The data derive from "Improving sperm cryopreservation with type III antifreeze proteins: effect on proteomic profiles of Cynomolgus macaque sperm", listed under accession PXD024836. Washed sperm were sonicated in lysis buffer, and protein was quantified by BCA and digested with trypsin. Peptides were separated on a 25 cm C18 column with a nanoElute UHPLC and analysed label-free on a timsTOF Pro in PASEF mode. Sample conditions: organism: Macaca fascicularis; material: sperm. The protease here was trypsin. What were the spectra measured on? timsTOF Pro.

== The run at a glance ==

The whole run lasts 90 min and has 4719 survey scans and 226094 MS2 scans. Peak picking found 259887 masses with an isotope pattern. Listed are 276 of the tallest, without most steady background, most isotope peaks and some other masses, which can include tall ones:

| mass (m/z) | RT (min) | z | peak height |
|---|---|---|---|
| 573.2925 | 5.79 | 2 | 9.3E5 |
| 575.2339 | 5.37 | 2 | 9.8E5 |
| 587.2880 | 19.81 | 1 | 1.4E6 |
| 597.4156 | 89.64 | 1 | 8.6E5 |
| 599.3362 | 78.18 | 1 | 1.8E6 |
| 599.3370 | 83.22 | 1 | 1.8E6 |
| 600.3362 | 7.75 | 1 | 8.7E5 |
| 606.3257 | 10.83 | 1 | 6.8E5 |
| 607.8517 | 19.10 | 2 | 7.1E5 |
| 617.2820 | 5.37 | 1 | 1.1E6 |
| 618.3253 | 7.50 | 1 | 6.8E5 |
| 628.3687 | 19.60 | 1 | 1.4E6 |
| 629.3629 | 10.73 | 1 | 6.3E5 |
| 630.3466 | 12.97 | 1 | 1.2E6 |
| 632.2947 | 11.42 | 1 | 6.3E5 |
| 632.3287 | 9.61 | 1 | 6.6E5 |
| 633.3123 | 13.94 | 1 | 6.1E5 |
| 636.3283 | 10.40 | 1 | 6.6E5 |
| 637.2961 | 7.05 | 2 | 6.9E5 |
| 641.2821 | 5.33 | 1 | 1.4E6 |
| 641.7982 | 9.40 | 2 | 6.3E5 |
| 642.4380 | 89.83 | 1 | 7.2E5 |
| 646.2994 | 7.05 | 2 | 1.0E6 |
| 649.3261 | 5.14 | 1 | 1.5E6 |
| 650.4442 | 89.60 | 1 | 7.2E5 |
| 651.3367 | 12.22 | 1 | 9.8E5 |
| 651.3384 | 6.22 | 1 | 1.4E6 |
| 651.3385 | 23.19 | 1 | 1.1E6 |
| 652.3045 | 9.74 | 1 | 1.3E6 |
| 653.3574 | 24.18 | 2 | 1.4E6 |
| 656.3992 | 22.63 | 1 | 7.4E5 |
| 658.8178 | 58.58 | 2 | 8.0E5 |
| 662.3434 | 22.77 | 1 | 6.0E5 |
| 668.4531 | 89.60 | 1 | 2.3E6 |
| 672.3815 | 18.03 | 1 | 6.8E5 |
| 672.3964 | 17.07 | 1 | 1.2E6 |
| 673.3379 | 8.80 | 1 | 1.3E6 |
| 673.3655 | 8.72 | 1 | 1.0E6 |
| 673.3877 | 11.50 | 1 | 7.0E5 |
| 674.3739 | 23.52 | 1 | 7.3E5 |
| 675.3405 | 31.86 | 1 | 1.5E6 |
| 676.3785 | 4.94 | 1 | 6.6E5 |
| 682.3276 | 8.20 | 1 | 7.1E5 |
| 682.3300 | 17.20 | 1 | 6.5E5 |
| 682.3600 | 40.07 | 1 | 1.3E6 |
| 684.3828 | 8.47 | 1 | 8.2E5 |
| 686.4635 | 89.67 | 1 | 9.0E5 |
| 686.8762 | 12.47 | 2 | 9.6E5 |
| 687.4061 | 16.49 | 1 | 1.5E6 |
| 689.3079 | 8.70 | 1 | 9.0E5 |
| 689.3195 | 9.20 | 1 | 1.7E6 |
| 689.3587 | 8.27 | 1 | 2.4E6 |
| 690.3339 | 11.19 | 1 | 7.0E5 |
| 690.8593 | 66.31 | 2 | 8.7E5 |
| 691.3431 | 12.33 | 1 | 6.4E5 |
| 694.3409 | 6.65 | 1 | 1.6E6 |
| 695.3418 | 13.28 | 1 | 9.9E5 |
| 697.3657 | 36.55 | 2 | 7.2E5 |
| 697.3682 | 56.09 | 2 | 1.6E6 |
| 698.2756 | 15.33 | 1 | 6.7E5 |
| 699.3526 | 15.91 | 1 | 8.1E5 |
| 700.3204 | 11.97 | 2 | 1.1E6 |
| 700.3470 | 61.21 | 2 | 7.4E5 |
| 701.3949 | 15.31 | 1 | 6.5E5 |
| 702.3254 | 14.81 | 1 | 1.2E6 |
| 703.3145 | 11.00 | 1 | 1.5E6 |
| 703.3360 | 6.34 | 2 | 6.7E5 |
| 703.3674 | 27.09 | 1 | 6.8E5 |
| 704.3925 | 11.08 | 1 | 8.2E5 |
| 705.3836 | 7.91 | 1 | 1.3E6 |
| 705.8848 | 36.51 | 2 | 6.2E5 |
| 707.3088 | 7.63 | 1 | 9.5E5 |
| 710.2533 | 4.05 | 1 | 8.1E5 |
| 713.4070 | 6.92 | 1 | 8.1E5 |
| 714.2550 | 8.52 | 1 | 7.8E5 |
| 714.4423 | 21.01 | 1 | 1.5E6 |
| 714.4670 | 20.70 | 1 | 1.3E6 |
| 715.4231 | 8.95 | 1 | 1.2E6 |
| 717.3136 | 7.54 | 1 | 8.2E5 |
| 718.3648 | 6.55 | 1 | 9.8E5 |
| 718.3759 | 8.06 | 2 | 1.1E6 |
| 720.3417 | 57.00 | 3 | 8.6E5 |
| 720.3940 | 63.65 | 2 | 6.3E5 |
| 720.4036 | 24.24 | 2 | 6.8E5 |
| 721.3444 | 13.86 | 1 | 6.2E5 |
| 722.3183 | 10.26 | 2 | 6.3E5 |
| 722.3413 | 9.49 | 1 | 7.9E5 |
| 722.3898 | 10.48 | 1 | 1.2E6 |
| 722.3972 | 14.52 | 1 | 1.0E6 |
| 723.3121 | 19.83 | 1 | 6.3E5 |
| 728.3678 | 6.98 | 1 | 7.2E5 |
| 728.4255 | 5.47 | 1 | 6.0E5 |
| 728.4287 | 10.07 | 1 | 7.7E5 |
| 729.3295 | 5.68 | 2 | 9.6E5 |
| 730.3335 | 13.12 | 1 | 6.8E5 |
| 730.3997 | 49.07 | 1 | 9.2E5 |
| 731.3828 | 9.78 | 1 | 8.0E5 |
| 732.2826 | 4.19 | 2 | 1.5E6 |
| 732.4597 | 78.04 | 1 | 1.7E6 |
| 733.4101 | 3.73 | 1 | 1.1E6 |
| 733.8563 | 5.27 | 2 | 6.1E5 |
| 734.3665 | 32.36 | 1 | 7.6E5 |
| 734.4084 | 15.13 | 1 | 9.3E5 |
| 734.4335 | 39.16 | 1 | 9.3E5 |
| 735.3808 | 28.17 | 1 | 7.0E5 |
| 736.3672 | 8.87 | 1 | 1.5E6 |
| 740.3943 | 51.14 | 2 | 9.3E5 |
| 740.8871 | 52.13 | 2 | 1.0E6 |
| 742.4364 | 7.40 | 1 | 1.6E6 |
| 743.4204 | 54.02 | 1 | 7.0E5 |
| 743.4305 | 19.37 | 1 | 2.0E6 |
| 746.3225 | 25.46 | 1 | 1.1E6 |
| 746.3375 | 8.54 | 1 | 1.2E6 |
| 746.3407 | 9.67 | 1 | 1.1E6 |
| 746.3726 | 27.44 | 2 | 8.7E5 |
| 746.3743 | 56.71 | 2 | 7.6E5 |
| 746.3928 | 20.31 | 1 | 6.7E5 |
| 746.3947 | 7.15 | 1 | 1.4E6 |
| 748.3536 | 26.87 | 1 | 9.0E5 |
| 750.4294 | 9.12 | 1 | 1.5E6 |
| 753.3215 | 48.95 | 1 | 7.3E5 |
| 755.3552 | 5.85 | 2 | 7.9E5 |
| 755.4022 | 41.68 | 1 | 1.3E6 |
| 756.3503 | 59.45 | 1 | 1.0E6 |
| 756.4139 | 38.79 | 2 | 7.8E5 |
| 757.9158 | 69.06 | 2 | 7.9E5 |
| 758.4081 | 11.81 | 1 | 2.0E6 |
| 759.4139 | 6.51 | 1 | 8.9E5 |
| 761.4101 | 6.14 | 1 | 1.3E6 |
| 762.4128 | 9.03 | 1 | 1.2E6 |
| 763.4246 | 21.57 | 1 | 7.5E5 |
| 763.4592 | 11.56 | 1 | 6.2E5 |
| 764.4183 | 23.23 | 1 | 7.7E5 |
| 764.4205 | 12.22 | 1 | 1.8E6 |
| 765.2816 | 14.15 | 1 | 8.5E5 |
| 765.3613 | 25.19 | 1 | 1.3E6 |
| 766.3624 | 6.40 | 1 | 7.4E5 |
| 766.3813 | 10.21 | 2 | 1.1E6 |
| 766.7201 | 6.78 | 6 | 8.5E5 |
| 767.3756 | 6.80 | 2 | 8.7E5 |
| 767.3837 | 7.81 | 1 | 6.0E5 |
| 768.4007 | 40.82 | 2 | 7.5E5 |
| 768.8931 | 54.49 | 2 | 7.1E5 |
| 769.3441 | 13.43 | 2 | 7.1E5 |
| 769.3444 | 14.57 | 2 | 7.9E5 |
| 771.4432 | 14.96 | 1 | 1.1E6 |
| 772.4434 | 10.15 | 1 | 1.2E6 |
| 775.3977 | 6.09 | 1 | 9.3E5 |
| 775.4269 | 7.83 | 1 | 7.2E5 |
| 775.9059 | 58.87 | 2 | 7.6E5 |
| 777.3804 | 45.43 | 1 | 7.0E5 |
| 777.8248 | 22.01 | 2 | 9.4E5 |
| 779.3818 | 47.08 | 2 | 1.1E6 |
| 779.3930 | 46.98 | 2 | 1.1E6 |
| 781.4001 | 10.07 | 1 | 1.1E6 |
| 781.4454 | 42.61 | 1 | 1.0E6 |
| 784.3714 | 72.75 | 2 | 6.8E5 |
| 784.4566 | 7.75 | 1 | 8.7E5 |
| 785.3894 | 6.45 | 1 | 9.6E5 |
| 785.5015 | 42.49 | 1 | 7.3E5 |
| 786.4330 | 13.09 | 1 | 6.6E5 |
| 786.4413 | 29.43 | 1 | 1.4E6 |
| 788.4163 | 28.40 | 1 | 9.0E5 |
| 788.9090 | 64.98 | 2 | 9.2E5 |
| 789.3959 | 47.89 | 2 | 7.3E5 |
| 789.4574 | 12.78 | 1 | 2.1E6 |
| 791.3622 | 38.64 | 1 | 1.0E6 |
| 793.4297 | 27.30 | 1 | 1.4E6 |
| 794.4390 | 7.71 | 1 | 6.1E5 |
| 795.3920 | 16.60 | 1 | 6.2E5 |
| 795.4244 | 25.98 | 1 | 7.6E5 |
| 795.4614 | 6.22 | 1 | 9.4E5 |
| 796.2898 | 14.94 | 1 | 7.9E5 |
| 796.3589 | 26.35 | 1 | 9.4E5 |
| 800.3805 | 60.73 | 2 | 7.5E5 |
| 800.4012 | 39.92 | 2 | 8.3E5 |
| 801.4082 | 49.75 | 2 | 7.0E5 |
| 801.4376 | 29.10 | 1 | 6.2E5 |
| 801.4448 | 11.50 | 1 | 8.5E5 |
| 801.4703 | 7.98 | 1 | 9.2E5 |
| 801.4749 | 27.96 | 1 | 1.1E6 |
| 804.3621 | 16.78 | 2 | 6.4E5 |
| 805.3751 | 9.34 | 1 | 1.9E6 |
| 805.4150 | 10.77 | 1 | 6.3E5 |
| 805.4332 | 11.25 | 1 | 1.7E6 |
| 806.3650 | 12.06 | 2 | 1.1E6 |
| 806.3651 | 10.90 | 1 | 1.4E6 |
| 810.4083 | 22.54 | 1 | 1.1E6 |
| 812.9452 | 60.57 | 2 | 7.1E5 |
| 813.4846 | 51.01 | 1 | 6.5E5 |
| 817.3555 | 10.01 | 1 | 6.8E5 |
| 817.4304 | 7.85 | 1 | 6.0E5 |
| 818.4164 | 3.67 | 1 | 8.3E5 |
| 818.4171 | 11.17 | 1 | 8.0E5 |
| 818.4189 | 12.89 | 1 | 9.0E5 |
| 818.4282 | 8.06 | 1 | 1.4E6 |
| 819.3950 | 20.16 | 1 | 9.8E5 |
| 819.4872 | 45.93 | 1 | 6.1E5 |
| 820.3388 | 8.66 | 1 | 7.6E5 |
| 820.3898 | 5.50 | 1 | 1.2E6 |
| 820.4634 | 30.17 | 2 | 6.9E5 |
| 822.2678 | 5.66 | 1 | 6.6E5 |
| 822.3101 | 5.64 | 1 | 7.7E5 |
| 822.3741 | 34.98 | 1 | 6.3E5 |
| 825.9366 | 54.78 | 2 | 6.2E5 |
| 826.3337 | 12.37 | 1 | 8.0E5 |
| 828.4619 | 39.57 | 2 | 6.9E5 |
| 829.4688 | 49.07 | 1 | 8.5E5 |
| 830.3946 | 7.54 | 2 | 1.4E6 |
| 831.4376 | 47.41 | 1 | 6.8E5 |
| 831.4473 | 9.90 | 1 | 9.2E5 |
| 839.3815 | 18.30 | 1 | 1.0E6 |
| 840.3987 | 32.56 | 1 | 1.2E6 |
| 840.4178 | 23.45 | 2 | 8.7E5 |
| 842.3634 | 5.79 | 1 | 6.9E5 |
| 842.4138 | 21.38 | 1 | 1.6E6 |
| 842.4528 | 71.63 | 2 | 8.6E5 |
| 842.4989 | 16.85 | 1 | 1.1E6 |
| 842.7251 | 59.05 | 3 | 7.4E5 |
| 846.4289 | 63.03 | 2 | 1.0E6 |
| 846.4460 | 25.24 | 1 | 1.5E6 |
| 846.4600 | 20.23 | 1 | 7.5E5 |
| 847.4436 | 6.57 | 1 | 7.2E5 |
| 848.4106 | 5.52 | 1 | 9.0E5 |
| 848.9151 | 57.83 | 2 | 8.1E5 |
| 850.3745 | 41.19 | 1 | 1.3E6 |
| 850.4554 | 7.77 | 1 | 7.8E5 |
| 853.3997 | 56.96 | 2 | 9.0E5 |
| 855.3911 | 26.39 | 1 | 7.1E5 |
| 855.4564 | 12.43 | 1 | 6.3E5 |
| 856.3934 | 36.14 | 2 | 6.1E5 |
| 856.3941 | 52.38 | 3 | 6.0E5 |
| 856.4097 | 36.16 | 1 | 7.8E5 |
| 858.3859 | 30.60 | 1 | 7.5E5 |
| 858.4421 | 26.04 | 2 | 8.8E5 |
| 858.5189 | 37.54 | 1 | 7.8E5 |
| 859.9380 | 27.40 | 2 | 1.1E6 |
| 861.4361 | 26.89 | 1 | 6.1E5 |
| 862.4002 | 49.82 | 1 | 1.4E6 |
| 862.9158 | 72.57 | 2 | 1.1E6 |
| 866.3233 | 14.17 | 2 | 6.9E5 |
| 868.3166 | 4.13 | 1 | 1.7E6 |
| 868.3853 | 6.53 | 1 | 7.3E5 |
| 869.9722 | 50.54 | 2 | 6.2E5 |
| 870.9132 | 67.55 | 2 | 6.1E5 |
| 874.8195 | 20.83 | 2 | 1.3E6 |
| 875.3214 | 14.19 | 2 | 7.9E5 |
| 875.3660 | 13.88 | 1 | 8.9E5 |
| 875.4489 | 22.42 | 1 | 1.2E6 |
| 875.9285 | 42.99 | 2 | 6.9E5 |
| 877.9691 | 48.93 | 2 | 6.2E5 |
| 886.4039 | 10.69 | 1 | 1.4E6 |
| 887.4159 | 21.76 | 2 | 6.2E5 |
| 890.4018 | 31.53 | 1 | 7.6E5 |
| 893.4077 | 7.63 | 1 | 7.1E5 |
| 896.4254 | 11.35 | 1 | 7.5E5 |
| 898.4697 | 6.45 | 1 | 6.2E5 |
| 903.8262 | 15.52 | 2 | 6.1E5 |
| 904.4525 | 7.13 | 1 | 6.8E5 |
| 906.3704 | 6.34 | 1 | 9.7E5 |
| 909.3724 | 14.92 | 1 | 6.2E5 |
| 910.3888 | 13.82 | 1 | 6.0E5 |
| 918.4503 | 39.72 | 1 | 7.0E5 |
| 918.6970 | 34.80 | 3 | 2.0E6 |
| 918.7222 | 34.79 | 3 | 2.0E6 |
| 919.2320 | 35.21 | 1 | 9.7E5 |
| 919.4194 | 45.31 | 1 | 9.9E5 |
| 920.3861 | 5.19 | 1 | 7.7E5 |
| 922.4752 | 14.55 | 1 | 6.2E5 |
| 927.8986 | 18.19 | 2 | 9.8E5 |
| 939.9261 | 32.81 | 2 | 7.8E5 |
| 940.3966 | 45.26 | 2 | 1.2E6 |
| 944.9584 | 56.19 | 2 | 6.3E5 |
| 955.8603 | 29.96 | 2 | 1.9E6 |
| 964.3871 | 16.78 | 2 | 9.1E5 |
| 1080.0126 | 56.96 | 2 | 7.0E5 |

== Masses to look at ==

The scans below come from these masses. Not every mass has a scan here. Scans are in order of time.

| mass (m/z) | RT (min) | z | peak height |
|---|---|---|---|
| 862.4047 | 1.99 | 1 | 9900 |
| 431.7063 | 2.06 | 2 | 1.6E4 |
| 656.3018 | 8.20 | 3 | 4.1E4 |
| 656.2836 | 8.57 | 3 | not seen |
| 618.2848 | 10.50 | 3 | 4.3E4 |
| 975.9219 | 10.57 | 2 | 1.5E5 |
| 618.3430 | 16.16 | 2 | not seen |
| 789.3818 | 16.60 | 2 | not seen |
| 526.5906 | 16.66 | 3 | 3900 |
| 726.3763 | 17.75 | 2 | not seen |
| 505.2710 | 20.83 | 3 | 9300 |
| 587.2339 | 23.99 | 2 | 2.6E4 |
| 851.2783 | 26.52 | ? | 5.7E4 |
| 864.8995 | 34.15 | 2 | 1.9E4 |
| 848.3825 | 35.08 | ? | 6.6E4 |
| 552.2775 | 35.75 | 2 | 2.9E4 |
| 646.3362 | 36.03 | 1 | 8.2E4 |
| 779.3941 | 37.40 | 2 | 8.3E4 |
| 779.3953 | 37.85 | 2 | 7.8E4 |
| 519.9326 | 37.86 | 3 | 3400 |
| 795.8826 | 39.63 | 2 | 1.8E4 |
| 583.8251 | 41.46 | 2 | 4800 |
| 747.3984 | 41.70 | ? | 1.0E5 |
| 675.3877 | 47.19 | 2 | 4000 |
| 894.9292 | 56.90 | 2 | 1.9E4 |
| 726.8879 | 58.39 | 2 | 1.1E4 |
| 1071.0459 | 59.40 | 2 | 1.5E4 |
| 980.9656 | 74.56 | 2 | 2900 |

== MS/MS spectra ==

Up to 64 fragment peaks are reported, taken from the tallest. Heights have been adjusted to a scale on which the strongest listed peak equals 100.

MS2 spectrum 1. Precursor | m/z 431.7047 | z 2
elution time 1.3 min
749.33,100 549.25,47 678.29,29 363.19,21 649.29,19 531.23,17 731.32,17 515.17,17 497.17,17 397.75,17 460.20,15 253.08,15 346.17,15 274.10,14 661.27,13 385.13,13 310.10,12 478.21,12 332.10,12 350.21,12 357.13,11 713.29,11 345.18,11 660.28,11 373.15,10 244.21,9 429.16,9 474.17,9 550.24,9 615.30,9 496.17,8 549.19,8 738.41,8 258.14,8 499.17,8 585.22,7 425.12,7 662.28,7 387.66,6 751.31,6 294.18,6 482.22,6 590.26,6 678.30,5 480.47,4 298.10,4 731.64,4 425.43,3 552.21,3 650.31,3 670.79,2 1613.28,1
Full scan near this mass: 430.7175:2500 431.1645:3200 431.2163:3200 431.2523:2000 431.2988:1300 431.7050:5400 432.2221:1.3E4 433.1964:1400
Peak annotations: 258.14 -> y_2-H2O | 274.10 -> int(ADS) | 345.18 -> y_3-H2O | 363.19 -> y_3 | 460.20 -> y_4-H2O | 478.21 -> y_4 | 482.22 -> b_5-H2O | 549.25 -> y_5 | 660.28 -> y_6-H2O | 661.27 -> y_6-NH3 | 678.29 -> y_6 | 731.32 -> y_7-H2O | 749.33 -> y_7
Possible peptides:
  LAEADSEK (95%)

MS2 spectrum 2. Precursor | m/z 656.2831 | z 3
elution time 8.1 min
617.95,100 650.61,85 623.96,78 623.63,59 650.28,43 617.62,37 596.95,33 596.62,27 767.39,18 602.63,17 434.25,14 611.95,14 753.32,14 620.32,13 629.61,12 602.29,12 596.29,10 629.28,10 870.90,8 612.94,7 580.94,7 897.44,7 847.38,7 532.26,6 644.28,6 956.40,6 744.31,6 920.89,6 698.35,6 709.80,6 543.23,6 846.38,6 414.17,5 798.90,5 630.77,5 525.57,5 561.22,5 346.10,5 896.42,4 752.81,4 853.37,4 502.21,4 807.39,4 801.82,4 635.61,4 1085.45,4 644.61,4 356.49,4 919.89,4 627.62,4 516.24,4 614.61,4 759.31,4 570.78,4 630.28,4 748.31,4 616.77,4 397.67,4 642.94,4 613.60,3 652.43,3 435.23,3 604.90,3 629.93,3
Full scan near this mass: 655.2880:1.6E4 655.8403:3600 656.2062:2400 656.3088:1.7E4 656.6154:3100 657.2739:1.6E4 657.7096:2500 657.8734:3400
Peak annotations: 346.10 -> b_3-NH3 | 434.25 -> y_4 | 532.26 -> y_5-NH3 | 613.60 -> y_15+++ | 620.32 -> y_6 | 623.63 -> precursor-H3PO4+++ | 623.96 -> precursor-H3PO4+++ isotope | 629.28 -> b_5-H2O | 650.28 -> precursor-H2O+++ | 650.61 -> precursor-NH3+++ | 709.80 -> b_11++ | 759.31 -> b_6-NH3 | 767.39 -> y_7 | 801.82 -> b_13-H2O++ | 846.38 -> y_14++ | 870.90 -> y_15-H3PO4++ | 896.42 -> y_8 | 919.89 -> y_15++
Possible peptides:
  QM[Oxidation]SQRES[Phospho]KEFADSISK (75%)
  QM[Oxidation]S[Phospho]QRESKEFADSISK (5%)
  anything else (20%)
Localization is not certain.

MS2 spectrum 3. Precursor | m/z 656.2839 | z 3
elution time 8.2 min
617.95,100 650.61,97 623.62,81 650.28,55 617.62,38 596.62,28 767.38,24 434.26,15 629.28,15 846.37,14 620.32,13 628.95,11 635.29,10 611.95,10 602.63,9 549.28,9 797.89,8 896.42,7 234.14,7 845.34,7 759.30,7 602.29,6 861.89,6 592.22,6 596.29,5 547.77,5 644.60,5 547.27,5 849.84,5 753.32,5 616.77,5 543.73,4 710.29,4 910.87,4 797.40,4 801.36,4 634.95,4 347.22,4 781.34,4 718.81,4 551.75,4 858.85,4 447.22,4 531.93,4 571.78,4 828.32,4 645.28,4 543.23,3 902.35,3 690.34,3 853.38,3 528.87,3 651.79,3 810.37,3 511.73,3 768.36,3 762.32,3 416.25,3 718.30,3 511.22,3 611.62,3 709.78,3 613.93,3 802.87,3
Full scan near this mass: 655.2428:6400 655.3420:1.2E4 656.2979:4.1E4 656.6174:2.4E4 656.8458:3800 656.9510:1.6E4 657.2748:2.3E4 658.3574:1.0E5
Peak annotations: 234.14 -> y_2 | 347.22 -> y_3 | 416.25 -> y_4-H2O | 434.26 -> y_4 | 547.27 -> y_10-H3PO4++ | 547.77 -> y_10-H3PO4++ isotope | 549.28 -> y_5 | 592.22 -> b_9-NH3++ | 620.32 -> y_6 | 623.62 -> precursor-H3PO4+++ | 629.28 -> b_5-H2O | 634.95 -> precursor-CH4SO+++ | 650.28 -> precursor-H2O+++ | 650.61 -> precursor-NH3+++ | 709.78 -> b_11++ | 710.29 -> b_11++ isotope | 759.30 -> b_6-NH3 | 767.38 -> y_7 | 845.34 -> b_7-H3PO4 | 846.37 -> y_14++ | 861.89 -> b_15-H3PO4++ | 896.42 -> y_8 | 902.35 -> b_15-NH3++ | 910.87 -> b_15++
Possible peptides:
  QM[Oxidation]SQRES[Phospho]KEFADSISK (90%)
  QM[Oxidation]S[Phospho]QRESKEFADSISK (5%)
Localization is not certain.

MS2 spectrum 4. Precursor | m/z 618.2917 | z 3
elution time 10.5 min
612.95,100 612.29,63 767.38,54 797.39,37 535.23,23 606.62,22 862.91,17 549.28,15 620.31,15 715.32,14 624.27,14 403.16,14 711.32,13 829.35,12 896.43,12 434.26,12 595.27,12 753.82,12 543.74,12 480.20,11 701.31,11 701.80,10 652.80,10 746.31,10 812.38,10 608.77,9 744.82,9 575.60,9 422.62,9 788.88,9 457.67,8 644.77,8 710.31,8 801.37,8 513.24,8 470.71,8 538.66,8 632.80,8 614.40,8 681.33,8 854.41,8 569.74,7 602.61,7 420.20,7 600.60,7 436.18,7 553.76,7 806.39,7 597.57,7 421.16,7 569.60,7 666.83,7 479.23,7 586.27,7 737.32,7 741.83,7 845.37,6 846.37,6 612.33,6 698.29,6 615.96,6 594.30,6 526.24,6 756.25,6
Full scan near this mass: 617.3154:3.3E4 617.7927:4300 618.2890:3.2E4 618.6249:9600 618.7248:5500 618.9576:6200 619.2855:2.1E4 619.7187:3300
Peak annotations: 434.26 -> y_4 | 470.71 -> b_8-NH3++ | 479.23 -> b_8++ | 535.23 -> b_9-NH3++ | 543.74 -> b_9++ | 549.28 -> y_5 | 575.60 -> y_15+++ | 595.27 -> b_5-H2O | 608.77 -> b_10-NH3++ | 612.29 -> precursor-H2O+++ | 620.31 -> y_6 | 652.80 -> b_11++ | 701.31 -> b_12-H2O++ | 701.80 -> b_12-NH3++ | 710.31 -> b_12++ | 744.82 -> b_13-H2O++ | 753.82 -> b_13++ | 767.38 -> y_7 | 788.88 -> y_14-NH3++ | 797.39 -> y_14++ | 801.37 -> b_14-H2O++ | 829.35 -> b_7 | 845.37 -> b_15-NH3++ | 854.41 -> y_15-NH3++ | 862.91 -> y_15++ | 896.43 -> y_8
Possible peptides:
  QMS[Dehydrated]QRESKEFADSISK (40%)
  QMSQRES[Dehydrated]KEFADSISK (25%)
  QMSQRE[Dehydrated]SKEFADSISK (20%)
Localization is not certain.

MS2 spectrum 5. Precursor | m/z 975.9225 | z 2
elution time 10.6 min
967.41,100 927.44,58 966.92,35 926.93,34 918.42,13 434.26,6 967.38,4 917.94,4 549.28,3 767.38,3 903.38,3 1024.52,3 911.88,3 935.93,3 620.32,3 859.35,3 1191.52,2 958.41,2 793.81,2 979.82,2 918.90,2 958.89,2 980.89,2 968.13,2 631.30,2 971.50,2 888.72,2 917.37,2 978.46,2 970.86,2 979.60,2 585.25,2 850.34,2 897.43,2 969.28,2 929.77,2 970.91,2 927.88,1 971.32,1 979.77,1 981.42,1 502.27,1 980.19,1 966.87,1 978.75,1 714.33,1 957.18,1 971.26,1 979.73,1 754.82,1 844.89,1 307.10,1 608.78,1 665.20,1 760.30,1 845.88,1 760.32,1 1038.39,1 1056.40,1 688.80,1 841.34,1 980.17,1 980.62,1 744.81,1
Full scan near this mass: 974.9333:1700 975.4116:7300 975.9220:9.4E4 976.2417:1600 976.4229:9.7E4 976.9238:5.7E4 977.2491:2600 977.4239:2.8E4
Compared with scan 3, this peptide measures about 16.00 Da lighter. Shared peaks include scan 3's y_4, y_5, y_6 and y_7.
Peak annotations: 434.26 -> y_4 | 549.28 -> y_5 | 620.32 -> y_6 | 631.30 -> b_5 | 760.32 -> b_6 | 767.38 -> y_7 | 793.81 -> b_13-H2O++ | 850.34 -> b_14-H2O++ | 859.35 -> b_14++ | 903.38 -> y_15-NH3++ | 911.88 -> y_15++ | 926.93 -> precursor-H3PO4++ | 927.44 -> precursor-H3PO4++ isotope | 966.92 -> precursor-H2O++ | 967.41 -> precursor-NH3++ | 1024.52 -> y_9 | 1038.39 -> b_8-NH3 | 1191.52 -> y_10
Possible peptides:
  QMSQRES[Phospho]KEFADSISK (85%)
  anything else (15%)

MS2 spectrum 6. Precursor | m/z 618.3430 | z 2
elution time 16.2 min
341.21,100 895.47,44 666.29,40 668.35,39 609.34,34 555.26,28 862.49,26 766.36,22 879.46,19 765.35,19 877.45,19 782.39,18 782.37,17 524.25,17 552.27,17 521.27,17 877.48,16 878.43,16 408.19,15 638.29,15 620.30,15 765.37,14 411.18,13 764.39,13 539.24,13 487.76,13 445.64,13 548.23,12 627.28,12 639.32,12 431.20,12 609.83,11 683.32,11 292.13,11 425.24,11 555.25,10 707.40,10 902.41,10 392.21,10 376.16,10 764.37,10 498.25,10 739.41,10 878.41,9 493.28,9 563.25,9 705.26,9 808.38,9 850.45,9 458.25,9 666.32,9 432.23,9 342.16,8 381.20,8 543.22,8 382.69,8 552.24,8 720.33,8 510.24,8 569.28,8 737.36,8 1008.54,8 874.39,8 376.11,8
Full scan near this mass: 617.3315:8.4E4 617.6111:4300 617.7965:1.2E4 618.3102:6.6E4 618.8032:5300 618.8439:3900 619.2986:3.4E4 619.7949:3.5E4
Peak annotations: 341.21 -> y_3 | 342.16 -> int(FGH) | 382.69 -> b_7-H2O++ | 408.19 -> int(GHNV) | 487.76 -> b_9-H2O++ | 552.24 -> b_5-NH3 | 569.28 -> b_5 | 609.34 -> precursor-H2O++ | 609.83 -> precursor-NH3++ | 666.29 -> b_6-NH3 | 683.32 -> b_6 | 764.39 -> b_7-H2O | 765.37 -> b_7-NH3 | 782.39 -> b_7 | 877.48 -> b_8-H2O | 878.43 -> b_8-NH3 | 895.47 -> b_8 | 1008.54 -> y_9
Possible peptides:
  QVFGHNVIPPK (99%)

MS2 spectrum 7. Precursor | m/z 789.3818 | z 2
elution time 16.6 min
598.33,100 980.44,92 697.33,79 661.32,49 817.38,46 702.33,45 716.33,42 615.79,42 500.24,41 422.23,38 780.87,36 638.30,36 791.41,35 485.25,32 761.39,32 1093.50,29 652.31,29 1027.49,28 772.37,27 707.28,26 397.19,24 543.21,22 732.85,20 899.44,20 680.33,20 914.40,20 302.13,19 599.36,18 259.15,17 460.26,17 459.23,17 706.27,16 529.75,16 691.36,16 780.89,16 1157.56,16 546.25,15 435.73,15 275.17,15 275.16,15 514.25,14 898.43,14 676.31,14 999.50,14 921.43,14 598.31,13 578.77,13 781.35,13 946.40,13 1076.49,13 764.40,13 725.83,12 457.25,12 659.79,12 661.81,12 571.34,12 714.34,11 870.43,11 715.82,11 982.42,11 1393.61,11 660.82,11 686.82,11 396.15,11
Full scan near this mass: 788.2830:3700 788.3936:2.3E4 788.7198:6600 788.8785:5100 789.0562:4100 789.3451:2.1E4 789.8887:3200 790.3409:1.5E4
Peak annotations: 275.17 -> y_2 | 396.15 -> int(HEE) | 422.23 -> y_3 | 457.25 -> a_4 | 485.25 -> b_4 | 514.25 -> b_8++ | 578.77 -> b_9++ | 598.33 -> b_5 | 615.79 -> y_9++ | 652.31 -> b_10++ | 680.33 -> y_5 | 697.33 -> y_10++ | 716.33 -> b_11++ | 732.85 -> y_11++ | 761.39 -> b_6 | 780.87 -> precursor-NH3++ | 817.38 -> y_6 | 898.43 -> b_7 | 980.44 -> y_7 | 999.50 -> a_8 | 1027.49 -> b_8 | 1076.49 -> y_8-NH3 | 1093.50 -> y_8 | 1393.61 -> y_10
Possible peptides:
  LAYHIYHEEFQK (99%)

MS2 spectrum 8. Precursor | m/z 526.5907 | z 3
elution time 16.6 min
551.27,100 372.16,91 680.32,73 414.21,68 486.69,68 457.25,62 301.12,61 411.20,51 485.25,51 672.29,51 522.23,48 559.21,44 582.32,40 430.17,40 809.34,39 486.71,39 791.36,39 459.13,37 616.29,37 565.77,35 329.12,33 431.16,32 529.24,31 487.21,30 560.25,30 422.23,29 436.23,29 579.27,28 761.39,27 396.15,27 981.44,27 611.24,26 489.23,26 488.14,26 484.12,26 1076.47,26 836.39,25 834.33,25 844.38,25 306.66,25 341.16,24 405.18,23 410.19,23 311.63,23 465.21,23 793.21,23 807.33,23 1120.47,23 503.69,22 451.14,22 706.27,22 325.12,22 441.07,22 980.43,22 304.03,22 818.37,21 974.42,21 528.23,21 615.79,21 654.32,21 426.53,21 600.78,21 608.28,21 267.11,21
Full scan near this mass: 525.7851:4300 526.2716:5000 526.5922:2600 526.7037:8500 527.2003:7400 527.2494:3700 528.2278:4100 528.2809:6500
Same neutral mass as scan 7, in a different charge state and at about the same time. Recurring here: that scan's b_4, b_6, y_3, y_5, y_7 and y_9++.
Peak annotations: 422.23 -> y_3 | 457.25 -> a_4 | 485.25 -> b_4 | 551.27 -> y_4 | 615.79 -> y_9++ | 680.32 -> y_5 | 761.39 -> b_6 | 980.43 -> y_7 | 981.44 -> y_7 isotope | 1076.47 -> y_8-NH3
Possible peptides:
  LAYHIYHEEFQK (90%)

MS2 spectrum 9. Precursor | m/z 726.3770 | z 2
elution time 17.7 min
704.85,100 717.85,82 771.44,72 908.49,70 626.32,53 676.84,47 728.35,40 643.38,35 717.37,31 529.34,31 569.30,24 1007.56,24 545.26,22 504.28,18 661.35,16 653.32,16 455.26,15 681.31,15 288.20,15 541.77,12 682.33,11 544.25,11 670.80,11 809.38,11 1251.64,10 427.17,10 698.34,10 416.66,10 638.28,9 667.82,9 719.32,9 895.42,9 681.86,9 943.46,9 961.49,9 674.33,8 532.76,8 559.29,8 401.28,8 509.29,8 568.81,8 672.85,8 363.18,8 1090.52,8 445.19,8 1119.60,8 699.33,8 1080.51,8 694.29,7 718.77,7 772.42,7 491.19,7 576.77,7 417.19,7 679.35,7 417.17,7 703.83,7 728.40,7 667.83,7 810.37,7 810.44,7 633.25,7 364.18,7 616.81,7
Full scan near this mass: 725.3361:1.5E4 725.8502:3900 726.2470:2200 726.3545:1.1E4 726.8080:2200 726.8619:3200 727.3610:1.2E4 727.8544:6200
Peak annotations: 288.20 -> y_2 | 401.28 -> y_3 | 417.19 -> a_4 | 427.17 -> b_4-H2O | 445.19 -> b_4 | 504.28 -> y_8++ | 529.34 -> y_4 | 544.25 -> b_5 | 568.81 -> y_9++ | 626.32 -> y_10++ | 643.38 -> y_5 | 653.32 -> a_6 | 667.83 -> y_11-H2O++ | 676.84 -> y_11++ | 681.31 -> b_6 | 717.37 -> precursor-H2O++ | 717.85 -> precursor-NH3++ | 771.44 -> y_6 | 809.38 -> b_7 | 908.49 -> y_7 | 1007.56 -> y_8 | 1119.60 -> y_9-NH3 | 1251.64 -> y_10
Possible peptides:
  VTDEVHQNQILR (99%)

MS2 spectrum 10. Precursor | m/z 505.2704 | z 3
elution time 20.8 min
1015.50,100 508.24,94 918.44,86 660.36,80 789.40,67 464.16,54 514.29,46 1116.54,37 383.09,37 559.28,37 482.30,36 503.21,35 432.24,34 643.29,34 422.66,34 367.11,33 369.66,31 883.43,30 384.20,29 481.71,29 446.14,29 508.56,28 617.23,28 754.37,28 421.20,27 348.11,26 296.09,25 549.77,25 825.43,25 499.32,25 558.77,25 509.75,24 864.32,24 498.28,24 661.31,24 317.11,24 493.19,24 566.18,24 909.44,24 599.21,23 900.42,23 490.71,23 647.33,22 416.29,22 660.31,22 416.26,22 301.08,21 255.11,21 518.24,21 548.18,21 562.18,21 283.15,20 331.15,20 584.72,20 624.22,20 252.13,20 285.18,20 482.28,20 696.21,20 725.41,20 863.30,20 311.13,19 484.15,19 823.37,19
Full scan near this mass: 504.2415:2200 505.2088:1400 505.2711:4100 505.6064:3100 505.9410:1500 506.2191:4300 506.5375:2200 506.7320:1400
Peak annotations: 285.18 -> b_2 | 416.29 -> y_3 | 499.32 -> b_4 | 508.24 -> y_8++ | 514.29 -> y_4-NH3 | 549.77 -> b_9++ | 558.77 -> y_9++ | 660.36 -> y_5 | 725.41 -> b_6 | 789.40 -> y_6 | 900.42 -> y_7-H2O | 918.44 -> y_7 | 1015.50 -> y_8 | 1116.54 -> y_9
Possible peptides:
  IK[Carbamyl]LTPEEEDRLK (65%)
  [Carbamyl]-IKLTPEEEDRLK (25%)
Localization is not certain.

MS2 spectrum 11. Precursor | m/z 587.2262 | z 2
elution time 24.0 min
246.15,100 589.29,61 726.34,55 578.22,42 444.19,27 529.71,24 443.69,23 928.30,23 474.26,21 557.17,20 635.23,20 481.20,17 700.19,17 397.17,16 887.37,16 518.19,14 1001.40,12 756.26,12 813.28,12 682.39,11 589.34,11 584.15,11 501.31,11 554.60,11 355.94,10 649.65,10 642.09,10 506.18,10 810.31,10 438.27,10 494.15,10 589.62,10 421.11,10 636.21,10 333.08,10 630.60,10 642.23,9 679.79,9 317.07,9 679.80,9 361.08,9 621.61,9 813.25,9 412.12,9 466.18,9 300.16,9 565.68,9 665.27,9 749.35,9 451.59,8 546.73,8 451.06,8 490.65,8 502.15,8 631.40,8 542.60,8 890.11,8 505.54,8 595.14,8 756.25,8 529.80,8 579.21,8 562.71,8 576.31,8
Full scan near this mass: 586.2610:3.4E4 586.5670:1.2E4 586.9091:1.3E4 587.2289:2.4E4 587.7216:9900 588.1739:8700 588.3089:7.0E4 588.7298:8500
Peak annotations: 246.15 -> y_2 | 443.69 -> y_7++ | 474.26 -> y_4 | 481.20 -> int(HDLD) | 529.71 -> y_9++ | 578.22 -> precursor-H2O++ | 589.29 -> y_5 | 700.19 -> b_6 | 726.34 -> y_6 | 813.28 -> b_7 | 928.30 -> b_8 | 1001.40 -> y_8
Possible peptides:
  DGDC[Carbamidomethyl]HDLDAR (99%)

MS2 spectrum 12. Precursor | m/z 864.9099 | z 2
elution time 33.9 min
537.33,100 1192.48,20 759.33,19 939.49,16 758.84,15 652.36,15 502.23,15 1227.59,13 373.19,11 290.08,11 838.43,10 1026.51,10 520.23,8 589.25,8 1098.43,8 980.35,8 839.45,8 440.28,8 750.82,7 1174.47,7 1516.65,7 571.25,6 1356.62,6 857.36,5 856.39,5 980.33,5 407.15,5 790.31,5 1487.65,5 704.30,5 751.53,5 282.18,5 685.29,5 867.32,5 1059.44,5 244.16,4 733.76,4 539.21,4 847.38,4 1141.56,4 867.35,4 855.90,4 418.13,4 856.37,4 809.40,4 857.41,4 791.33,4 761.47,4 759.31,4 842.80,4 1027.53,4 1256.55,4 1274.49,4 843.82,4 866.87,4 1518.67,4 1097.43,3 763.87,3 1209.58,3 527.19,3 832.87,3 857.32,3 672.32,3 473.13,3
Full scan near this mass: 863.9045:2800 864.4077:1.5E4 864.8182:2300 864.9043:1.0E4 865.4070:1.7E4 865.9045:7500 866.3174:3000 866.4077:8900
Peak annotations: 244.16 -> y_2 | 290.08 -> int(C[Carbamidomethyl]E) | 373.19 -> b_3 | 440.28 -> y_4 | 502.23 -> b_4 | 537.33 -> y_5 | 571.25 -> b_5-H2O | 589.25 -> b_5 | 652.36 -> y_6 | 685.29 -> b_6-H2O | 758.84 -> y_13++ | 759.33 -> y_13++ isotope | 838.43 -> y_7 | 855.90 -> precursor-H2O++ | 856.39 -> precursor-NH3++ | 939.49 -> y_8 | 1026.51 -> y_9 | 1059.44 -> b_9-H2O | 1174.47 -> b_10-H2O | 1192.48 -> b_10 | 1209.58 -> y_11-H2O | 1227.59 -> y_11 | 1356.62 -> y_12 | 1516.65 -> y_13
Possible peptides:
  IVC[Carbamidomethyl]ESNSTWDPPVPK (99%)

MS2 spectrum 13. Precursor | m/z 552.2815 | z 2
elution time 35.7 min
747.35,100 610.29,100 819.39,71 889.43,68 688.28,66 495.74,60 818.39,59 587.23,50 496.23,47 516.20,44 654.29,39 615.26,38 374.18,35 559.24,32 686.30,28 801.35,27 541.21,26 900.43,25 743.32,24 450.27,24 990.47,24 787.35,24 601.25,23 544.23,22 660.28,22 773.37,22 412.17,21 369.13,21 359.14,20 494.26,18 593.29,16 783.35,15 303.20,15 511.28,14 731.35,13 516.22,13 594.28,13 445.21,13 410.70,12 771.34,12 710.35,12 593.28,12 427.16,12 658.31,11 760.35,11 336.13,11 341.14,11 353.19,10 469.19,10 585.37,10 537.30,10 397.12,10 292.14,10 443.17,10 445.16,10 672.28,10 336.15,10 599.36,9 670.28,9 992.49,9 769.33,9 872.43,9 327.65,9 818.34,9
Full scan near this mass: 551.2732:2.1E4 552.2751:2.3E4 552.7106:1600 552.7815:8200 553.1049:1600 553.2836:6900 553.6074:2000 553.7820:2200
Peak annotations: 303.20 -> y_3 | 327.65 -> b_6++ | 374.18 -> y_6++ | 445.16 -> int(HC[Carbamidomethyl]F) | 445.21 -> y_8++ | 450.27 -> y_4 | 494.26 -> b_5 | 495.74 -> y_9++ | 516.20 -> int(AHC[Carbamidomethyl]F) | 544.23 -> int(HC[Carbamidomethyl]FV) | 593.28 -> y_5-NH3 | 610.29 -> y_5 | 654.29 -> b_6 | 747.35 -> y_6 | 773.37 -> a_7 | 783.35 -> b_7-H2O | 801.35 -> b_7 | 818.39 -> y_7 | 889.43 -> y_8 | 900.43 -> b_8 | 990.47 -> y_9
Possible peptides:
  LTAAHC[Carbamidomethyl]FVGK (99%)

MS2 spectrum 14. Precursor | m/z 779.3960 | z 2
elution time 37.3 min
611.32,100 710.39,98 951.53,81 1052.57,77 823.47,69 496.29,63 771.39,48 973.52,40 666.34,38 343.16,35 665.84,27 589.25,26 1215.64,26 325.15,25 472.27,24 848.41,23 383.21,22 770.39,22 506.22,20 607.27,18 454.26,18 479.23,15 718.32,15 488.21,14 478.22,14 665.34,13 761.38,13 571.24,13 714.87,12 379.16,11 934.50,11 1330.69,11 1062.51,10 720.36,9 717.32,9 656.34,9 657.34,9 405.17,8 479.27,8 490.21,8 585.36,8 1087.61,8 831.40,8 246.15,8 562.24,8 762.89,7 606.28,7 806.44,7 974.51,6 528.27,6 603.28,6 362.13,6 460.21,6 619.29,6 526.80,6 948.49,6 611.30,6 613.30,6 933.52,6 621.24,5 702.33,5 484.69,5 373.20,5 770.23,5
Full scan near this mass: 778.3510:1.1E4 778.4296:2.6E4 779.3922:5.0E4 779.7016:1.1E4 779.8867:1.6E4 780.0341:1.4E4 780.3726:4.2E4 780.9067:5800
Peak annotations: 246.15 -> y_2 | 325.15 -> b_3-H2O | 343.16 -> b_3 | 379.16 -> int(NYT) | 383.21 -> y_3 | 478.22 -> a_4 | 479.27 -> y_4-NH3 | 488.21 -> b_4-H2O | 496.29 -> y_4 | 506.22 -> b_4 | 526.80 -> y_9++ | 589.25 -> b_5-H2O | 607.27 -> b_5 | 611.32 -> y_5 | 656.34 -> y_11-H2O++ | 665.34 -> y_11++ | 710.39 -> y_6 | 714.87 -> y_12++ | 717.32 -> b_6-H2O | 770.39 -> precursor-H2O++ | 806.44 -> y_7-NH3 | 823.47 -> y_7 | 848.41 -> b_7 | 933.52 -> y_8-H2O | 934.50 -> y_8-NH3 | 951.53 -> y_8 | 1052.57 -> y_9 | 1062.51 -> b_9 | 1215.64 -> y_10
Possible peptides:
  EVNYTQLVDLHAR (99%)

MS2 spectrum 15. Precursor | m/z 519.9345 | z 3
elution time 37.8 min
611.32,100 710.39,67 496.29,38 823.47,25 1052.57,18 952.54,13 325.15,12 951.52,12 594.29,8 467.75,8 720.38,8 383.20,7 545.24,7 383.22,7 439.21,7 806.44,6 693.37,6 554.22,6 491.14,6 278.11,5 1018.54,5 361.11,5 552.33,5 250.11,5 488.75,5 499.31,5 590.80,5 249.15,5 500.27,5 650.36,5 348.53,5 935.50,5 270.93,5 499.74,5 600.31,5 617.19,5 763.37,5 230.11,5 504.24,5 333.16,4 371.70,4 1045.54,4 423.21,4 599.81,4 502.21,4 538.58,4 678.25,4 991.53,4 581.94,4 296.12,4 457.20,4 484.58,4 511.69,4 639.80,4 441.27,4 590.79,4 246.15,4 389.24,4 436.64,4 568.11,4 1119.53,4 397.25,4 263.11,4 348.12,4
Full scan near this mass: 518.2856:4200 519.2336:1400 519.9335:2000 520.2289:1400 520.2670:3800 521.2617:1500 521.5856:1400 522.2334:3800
The same neutral mass as scan 14, at another charge and at about the same time. Recurring here: scan 14's y_2, y_4, y_5, y_6, y_7, y_8 and y_9.
Peak annotations: 246.15 -> y_2 | 278.11 -> int(NY) | 325.15 -> b_3-H2O | 383.22 -> y_3 | 441.27 -> int(LVDL) | 467.75 -> y_8-NH3++ | 496.29 -> y_4 | 594.29 -> y_5-NH3 | 599.81 -> y_10-NH3++ | 600.31 -> y_10-NH3++ isotope | 611.32 -> y_5 | 693.37 -> y_6-NH3 | 710.39 -> y_6 | 806.44 -> y_7-NH3 | 823.47 -> y_7 | 951.52 -> y_8 | 1052.57 -> y_9
Possible peptides:
  EVNYTQLVDLHAR (99%)

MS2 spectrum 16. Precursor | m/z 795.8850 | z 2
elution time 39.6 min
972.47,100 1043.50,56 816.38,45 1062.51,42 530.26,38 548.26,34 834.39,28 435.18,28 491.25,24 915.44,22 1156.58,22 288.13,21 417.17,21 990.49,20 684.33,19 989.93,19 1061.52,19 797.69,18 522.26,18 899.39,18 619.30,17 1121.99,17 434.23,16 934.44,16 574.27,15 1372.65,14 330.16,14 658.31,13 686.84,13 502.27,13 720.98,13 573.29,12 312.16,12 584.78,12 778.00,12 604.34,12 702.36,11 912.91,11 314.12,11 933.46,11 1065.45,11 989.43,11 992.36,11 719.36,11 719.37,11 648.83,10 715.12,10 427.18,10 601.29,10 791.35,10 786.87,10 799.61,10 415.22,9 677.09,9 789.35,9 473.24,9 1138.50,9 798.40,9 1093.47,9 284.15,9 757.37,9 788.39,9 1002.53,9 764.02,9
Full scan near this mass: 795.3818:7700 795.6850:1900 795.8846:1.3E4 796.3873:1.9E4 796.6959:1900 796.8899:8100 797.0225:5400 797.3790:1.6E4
Peak annotations: 288.13 -> b_3-H2O | 330.16 -> int(SEI) | 417.17 -> b_4-H2O | 434.23 -> y_4 | 435.18 -> b_4 | 473.24 -> y_5-H2O | 491.25 -> y_5 | 522.26 -> y_11++ | 530.26 -> b_5-H2O | 548.26 -> b_5 | 601.29 -> b_6-H2O | 604.34 -> y_6 | 619.30 -> b_6 | 658.31 -> b_7-H2O | 686.84 -> y_14++ | 702.36 -> y_7-NH3 | 719.37 -> y_7 | 757.37 -> b_8-H2O | 786.87 -> precursor-H2O++ | 816.38 -> y_8 | 915.44 -> y_9 | 972.47 -> y_10 | 1043.50 -> y_11 | 1156.58 -> y_12 | 1372.65 -> y_14
Possible peptides:
  FASEIAGVD[Dehydrated]DLGTTGR (80%)
  FASEIAGVDD[Dehydrated]LGTTGR (5%)
  anything else (15%)
Localization is not certain.

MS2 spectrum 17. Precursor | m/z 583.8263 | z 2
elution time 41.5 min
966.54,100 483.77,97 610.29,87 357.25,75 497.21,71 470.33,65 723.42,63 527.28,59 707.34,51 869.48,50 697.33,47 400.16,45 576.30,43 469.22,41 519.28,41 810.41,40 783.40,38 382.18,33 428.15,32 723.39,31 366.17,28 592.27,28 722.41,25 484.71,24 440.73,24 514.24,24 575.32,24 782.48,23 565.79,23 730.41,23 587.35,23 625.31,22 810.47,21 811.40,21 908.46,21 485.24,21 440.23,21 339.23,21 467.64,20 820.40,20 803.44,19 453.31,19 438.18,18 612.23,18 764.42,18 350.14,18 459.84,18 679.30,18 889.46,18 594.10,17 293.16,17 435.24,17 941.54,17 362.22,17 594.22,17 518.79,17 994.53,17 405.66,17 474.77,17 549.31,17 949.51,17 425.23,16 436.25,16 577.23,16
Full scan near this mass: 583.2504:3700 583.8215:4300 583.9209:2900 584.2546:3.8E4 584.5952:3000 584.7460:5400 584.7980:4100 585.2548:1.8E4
Peak annotations: 339.23 -> y_3-H2O | 357.25 -> y_3 | 400.16 -> int(FHD) | 435.24 -> y_7++ | 453.31 -> y_4-NH3 | 469.22 -> int(SPFH) | 470.33 -> y_4 | 474.77 -> y_8-H2O++ | 483.77 -> y_8++ | 497.21 -> int(PFHD) | 527.28 -> y_9++ | 610.29 -> int(PFHDI) | 679.30 -> b_6-H2O | 697.33 -> b_6 | 707.34 -> int(PFHDIP) | 722.41 -> y_6 | 810.41 -> b_7 | 869.48 -> y_7 | 889.46 -> b_8-H2O | 949.51 -> y_8-NH3 | 966.54 -> y_8
Possible peptides:
  ISPFHDIPLK (99%)

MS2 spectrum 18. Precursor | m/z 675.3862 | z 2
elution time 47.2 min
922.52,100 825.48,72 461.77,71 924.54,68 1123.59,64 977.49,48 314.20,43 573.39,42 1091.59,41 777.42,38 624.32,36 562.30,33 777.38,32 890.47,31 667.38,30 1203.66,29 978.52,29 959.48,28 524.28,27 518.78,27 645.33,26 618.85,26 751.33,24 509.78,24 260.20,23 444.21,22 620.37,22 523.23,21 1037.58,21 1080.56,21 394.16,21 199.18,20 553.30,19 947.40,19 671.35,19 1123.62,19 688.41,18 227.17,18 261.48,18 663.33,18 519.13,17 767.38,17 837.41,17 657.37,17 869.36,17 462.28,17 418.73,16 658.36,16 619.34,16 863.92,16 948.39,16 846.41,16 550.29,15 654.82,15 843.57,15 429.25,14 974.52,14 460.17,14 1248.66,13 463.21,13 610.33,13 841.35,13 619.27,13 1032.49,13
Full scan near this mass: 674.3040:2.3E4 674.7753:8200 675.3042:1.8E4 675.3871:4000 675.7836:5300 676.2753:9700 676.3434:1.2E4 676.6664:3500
Peak annotations: 199.18 -> a_2 | 227.17 -> b_2 | 260.20 -> y_2 | 314.20 -> b_3 | 461.77 -> y_8++ | 509.78 -> y_9-H2O++ | 518.78 -> y_9++ | 553.30 -> y_10-H2O++ | 562.30 -> y_10++ | 573.39 -> y_5 | 610.33 -> y_11-NH3++ | 618.85 -> y_11++ | 645.33 -> b_6-NH3 | 688.41 -> y_6 | 777.38 -> b_7 | 825.48 -> y_7 | 890.47 -> b_8 | 922.52 -> y_8 | 959.48 -> b_9-H2O | 977.49 -> b_9 | 1123.62 -> y_10 | 1203.66 -> b_11
Possible peptides:
  LLSNPHDLSLLK (99%)

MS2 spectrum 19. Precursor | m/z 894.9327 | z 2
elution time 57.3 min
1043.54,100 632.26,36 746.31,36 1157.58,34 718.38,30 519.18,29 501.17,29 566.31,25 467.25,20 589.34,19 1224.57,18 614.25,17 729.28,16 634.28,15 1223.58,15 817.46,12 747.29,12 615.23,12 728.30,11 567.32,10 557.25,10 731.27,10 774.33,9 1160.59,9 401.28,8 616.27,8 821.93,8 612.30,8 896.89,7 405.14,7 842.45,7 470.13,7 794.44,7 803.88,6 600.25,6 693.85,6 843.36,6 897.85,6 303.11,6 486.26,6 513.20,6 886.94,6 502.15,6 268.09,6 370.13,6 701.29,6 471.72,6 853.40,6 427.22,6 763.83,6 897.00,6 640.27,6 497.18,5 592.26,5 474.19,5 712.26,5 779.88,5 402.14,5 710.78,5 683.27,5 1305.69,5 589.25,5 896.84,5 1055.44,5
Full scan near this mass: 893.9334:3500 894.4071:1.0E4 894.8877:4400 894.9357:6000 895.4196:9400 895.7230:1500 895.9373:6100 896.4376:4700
Peak annotations: 405.14 -> b_4 | 501.17 -> b_5-H2O | 502.15 -> b_5-NH3 | 519.18 -> b_5 | 589.34 -> y_5 | 614.25 -> b_6-H2O | 615.23 -> b_6-NH3 | 632.26 -> b_6 | 718.38 -> y_6 | 728.30 -> b_7-H2O | 729.28 -> b_7-NH3 | 746.31 -> b_7 | 817.46 -> y_7 | 843.36 -> b_8 | 1043.54 -> y_9 | 1157.58 -> y_10
Possible peptides:
  ESGMNLNPEVEGMLIR (90%)

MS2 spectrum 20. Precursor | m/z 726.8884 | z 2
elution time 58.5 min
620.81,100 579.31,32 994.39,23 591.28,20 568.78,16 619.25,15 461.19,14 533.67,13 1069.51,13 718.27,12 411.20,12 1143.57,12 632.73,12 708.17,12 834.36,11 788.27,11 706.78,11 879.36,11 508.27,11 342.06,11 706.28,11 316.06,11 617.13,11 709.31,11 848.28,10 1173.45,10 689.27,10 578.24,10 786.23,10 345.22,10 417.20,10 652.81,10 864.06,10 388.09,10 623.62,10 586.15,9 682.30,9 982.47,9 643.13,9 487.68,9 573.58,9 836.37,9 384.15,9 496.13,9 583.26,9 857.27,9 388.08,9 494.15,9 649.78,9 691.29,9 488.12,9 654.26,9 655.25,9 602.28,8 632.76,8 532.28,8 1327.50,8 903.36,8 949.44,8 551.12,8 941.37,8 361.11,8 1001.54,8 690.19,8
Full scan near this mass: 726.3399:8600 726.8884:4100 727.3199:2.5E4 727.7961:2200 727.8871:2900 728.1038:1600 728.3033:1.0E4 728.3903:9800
Peak annotations: 591.28 -> y_5 | 620.81 -> y_12++ | 834.36 -> y_8 | 1143.57 -> y_11
Possible peptides:
  VIPPVLGADPFGDR (90%)

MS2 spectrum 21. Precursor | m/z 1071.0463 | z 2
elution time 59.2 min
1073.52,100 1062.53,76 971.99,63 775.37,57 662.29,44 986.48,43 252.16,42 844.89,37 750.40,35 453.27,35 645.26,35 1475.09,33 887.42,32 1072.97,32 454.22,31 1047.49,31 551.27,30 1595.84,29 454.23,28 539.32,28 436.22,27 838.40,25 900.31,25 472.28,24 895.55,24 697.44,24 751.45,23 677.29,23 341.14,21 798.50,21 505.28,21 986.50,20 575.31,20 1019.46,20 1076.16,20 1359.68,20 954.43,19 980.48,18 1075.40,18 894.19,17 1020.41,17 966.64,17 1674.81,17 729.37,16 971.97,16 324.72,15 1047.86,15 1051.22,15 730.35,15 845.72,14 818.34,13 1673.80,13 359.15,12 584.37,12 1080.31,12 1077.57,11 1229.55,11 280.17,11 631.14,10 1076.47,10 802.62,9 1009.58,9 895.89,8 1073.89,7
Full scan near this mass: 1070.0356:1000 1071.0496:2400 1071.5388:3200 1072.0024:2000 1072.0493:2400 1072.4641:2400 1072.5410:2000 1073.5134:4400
Peak annotations: 453.27 -> y_4-H2O | 584.37 -> y_5 | 645.26 -> b_6-NH3 | 662.29 -> b_6 | 697.44 -> y_6 | 775.37 -> b_7 | 798.50 -> y_7 | 895.55 -> y_8 | 1009.58 -> y_9 | 1062.53 -> precursor-NH3++
Possible peptides:
  FPAMTNINENNPTLLNPIK (90%)

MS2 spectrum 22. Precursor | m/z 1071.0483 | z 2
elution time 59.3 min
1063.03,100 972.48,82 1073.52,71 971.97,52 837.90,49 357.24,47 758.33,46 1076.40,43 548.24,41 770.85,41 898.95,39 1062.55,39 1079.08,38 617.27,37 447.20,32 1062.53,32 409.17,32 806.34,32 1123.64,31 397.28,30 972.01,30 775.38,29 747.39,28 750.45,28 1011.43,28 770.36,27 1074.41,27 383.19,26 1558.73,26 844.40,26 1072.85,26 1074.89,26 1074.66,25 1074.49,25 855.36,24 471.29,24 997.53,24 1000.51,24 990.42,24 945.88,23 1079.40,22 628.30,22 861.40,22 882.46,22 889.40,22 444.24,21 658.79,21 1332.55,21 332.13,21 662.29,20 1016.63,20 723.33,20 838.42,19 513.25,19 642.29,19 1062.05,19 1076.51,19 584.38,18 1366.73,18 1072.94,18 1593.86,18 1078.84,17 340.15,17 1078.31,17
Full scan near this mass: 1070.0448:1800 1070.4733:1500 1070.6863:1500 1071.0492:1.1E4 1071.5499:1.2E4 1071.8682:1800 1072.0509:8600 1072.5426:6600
Same precursor as scan 21 and at about the same time. Shared peaks include that scan's b_6, b_7 and y_5.
Peak annotations: 447.20 -> b_4 | 471.29 -> y_4 | 548.24 -> b_5 | 584.38 -> y_5 | 662.29 -> b_6 | 747.39 -> a_7 | 775.38 -> b_7 | 997.53 -> y_18++ | 1062.05 -> precursor-H2O++ | 1062.55 -> precursor-NH3++ | 1123.64 -> y_10 | 1366.73 -> y_12 | 1593.86 -> y_14
Possible peptides:
  FPAMTNINENNPTLLNPIK (90%)

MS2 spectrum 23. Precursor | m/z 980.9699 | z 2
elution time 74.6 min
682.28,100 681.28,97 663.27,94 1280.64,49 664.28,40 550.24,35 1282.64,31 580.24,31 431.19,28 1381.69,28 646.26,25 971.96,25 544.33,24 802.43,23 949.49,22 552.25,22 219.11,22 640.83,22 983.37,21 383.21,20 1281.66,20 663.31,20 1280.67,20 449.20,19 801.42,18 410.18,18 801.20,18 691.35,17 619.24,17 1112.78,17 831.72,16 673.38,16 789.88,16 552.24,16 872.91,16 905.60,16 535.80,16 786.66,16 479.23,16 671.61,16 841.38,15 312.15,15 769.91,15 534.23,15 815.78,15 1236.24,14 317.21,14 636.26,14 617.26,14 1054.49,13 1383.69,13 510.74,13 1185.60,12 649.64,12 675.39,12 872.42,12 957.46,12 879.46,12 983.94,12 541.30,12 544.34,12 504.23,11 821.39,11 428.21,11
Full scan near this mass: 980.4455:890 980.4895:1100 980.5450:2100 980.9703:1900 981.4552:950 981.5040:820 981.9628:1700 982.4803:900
Peak annotations: 431.19 -> b_4-H2O | 449.20 -> b_4 | 479.23 -> int(PSFF) | 544.34 -> y_5 | 580.24 -> b_5 | 640.83 -> y_11++ | 663.27 -> b_6-H2O | 673.38 -> y_6 | 681.28 -> b_6 | 691.35 -> y_12++ | 802.43 -> y_7 | 821.39 -> y_14++ | 949.49 -> y_8 | 971.96 -> precursor-H2O++ | 1280.64 -> y_11 | 1381.69 -> y_12
Possible peptides:
  AFTEMTPSFFEENILGK (90%)

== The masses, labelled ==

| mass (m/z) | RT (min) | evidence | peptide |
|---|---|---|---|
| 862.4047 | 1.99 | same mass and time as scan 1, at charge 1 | LAEADSEK |
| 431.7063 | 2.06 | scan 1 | LAEADSEK |
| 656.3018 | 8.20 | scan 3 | QM[Oxidation]SQRES[Phospho]KEFADSISK (site uncertain) |
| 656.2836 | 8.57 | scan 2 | QM[Oxidation]SQRES[Phospho]KEFADSISK (uncertain) |
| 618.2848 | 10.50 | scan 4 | QMS[Dehydrated]QRESKEFADSISK (site uncertain) |
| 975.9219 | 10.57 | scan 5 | QMSQRES[Phospho]KEFADSISK |
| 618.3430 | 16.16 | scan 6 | QVFGHNVIPPK |
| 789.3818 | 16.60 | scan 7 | LAYHIYHEEFQK |
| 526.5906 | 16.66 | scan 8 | LAYHIYHEEFQK |
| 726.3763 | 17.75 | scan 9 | VTDEVHQNQILR |
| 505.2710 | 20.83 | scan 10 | IK[Carbamyl]LTPEEEDRLK (site uncertain) |
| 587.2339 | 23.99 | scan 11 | DGDC[Carbamidomethyl]HDLDAR |
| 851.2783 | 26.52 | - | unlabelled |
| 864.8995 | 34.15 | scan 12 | IVC[Carbamidomethyl]ESNSTWDPPVPK |
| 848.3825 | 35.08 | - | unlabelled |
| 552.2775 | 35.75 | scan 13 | LTAAHC[Carbamidomethyl]FVGK |
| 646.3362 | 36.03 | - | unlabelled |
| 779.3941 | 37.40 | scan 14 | EVNYTQLVDLHAR |
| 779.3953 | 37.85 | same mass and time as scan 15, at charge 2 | EVNYTQLVDLHAR |
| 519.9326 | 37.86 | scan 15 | EVNYTQLVDLHAR |
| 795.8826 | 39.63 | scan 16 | FASEIAGVD[Dehydrated]DLGTTGR (site uncertain) |
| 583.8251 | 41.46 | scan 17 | ISPFHDIPLK |
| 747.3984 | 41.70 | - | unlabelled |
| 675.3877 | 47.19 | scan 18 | LLSNPHDLSLLK |
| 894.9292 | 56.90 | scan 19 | ESGMNLNPEVEGMLIR |
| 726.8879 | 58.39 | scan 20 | VIPPVLGADPFGDR |
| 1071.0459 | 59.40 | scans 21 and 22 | FPAMTNINENNPTLLNPIK |
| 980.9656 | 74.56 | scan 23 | AFTEMTPSFFEENILGK |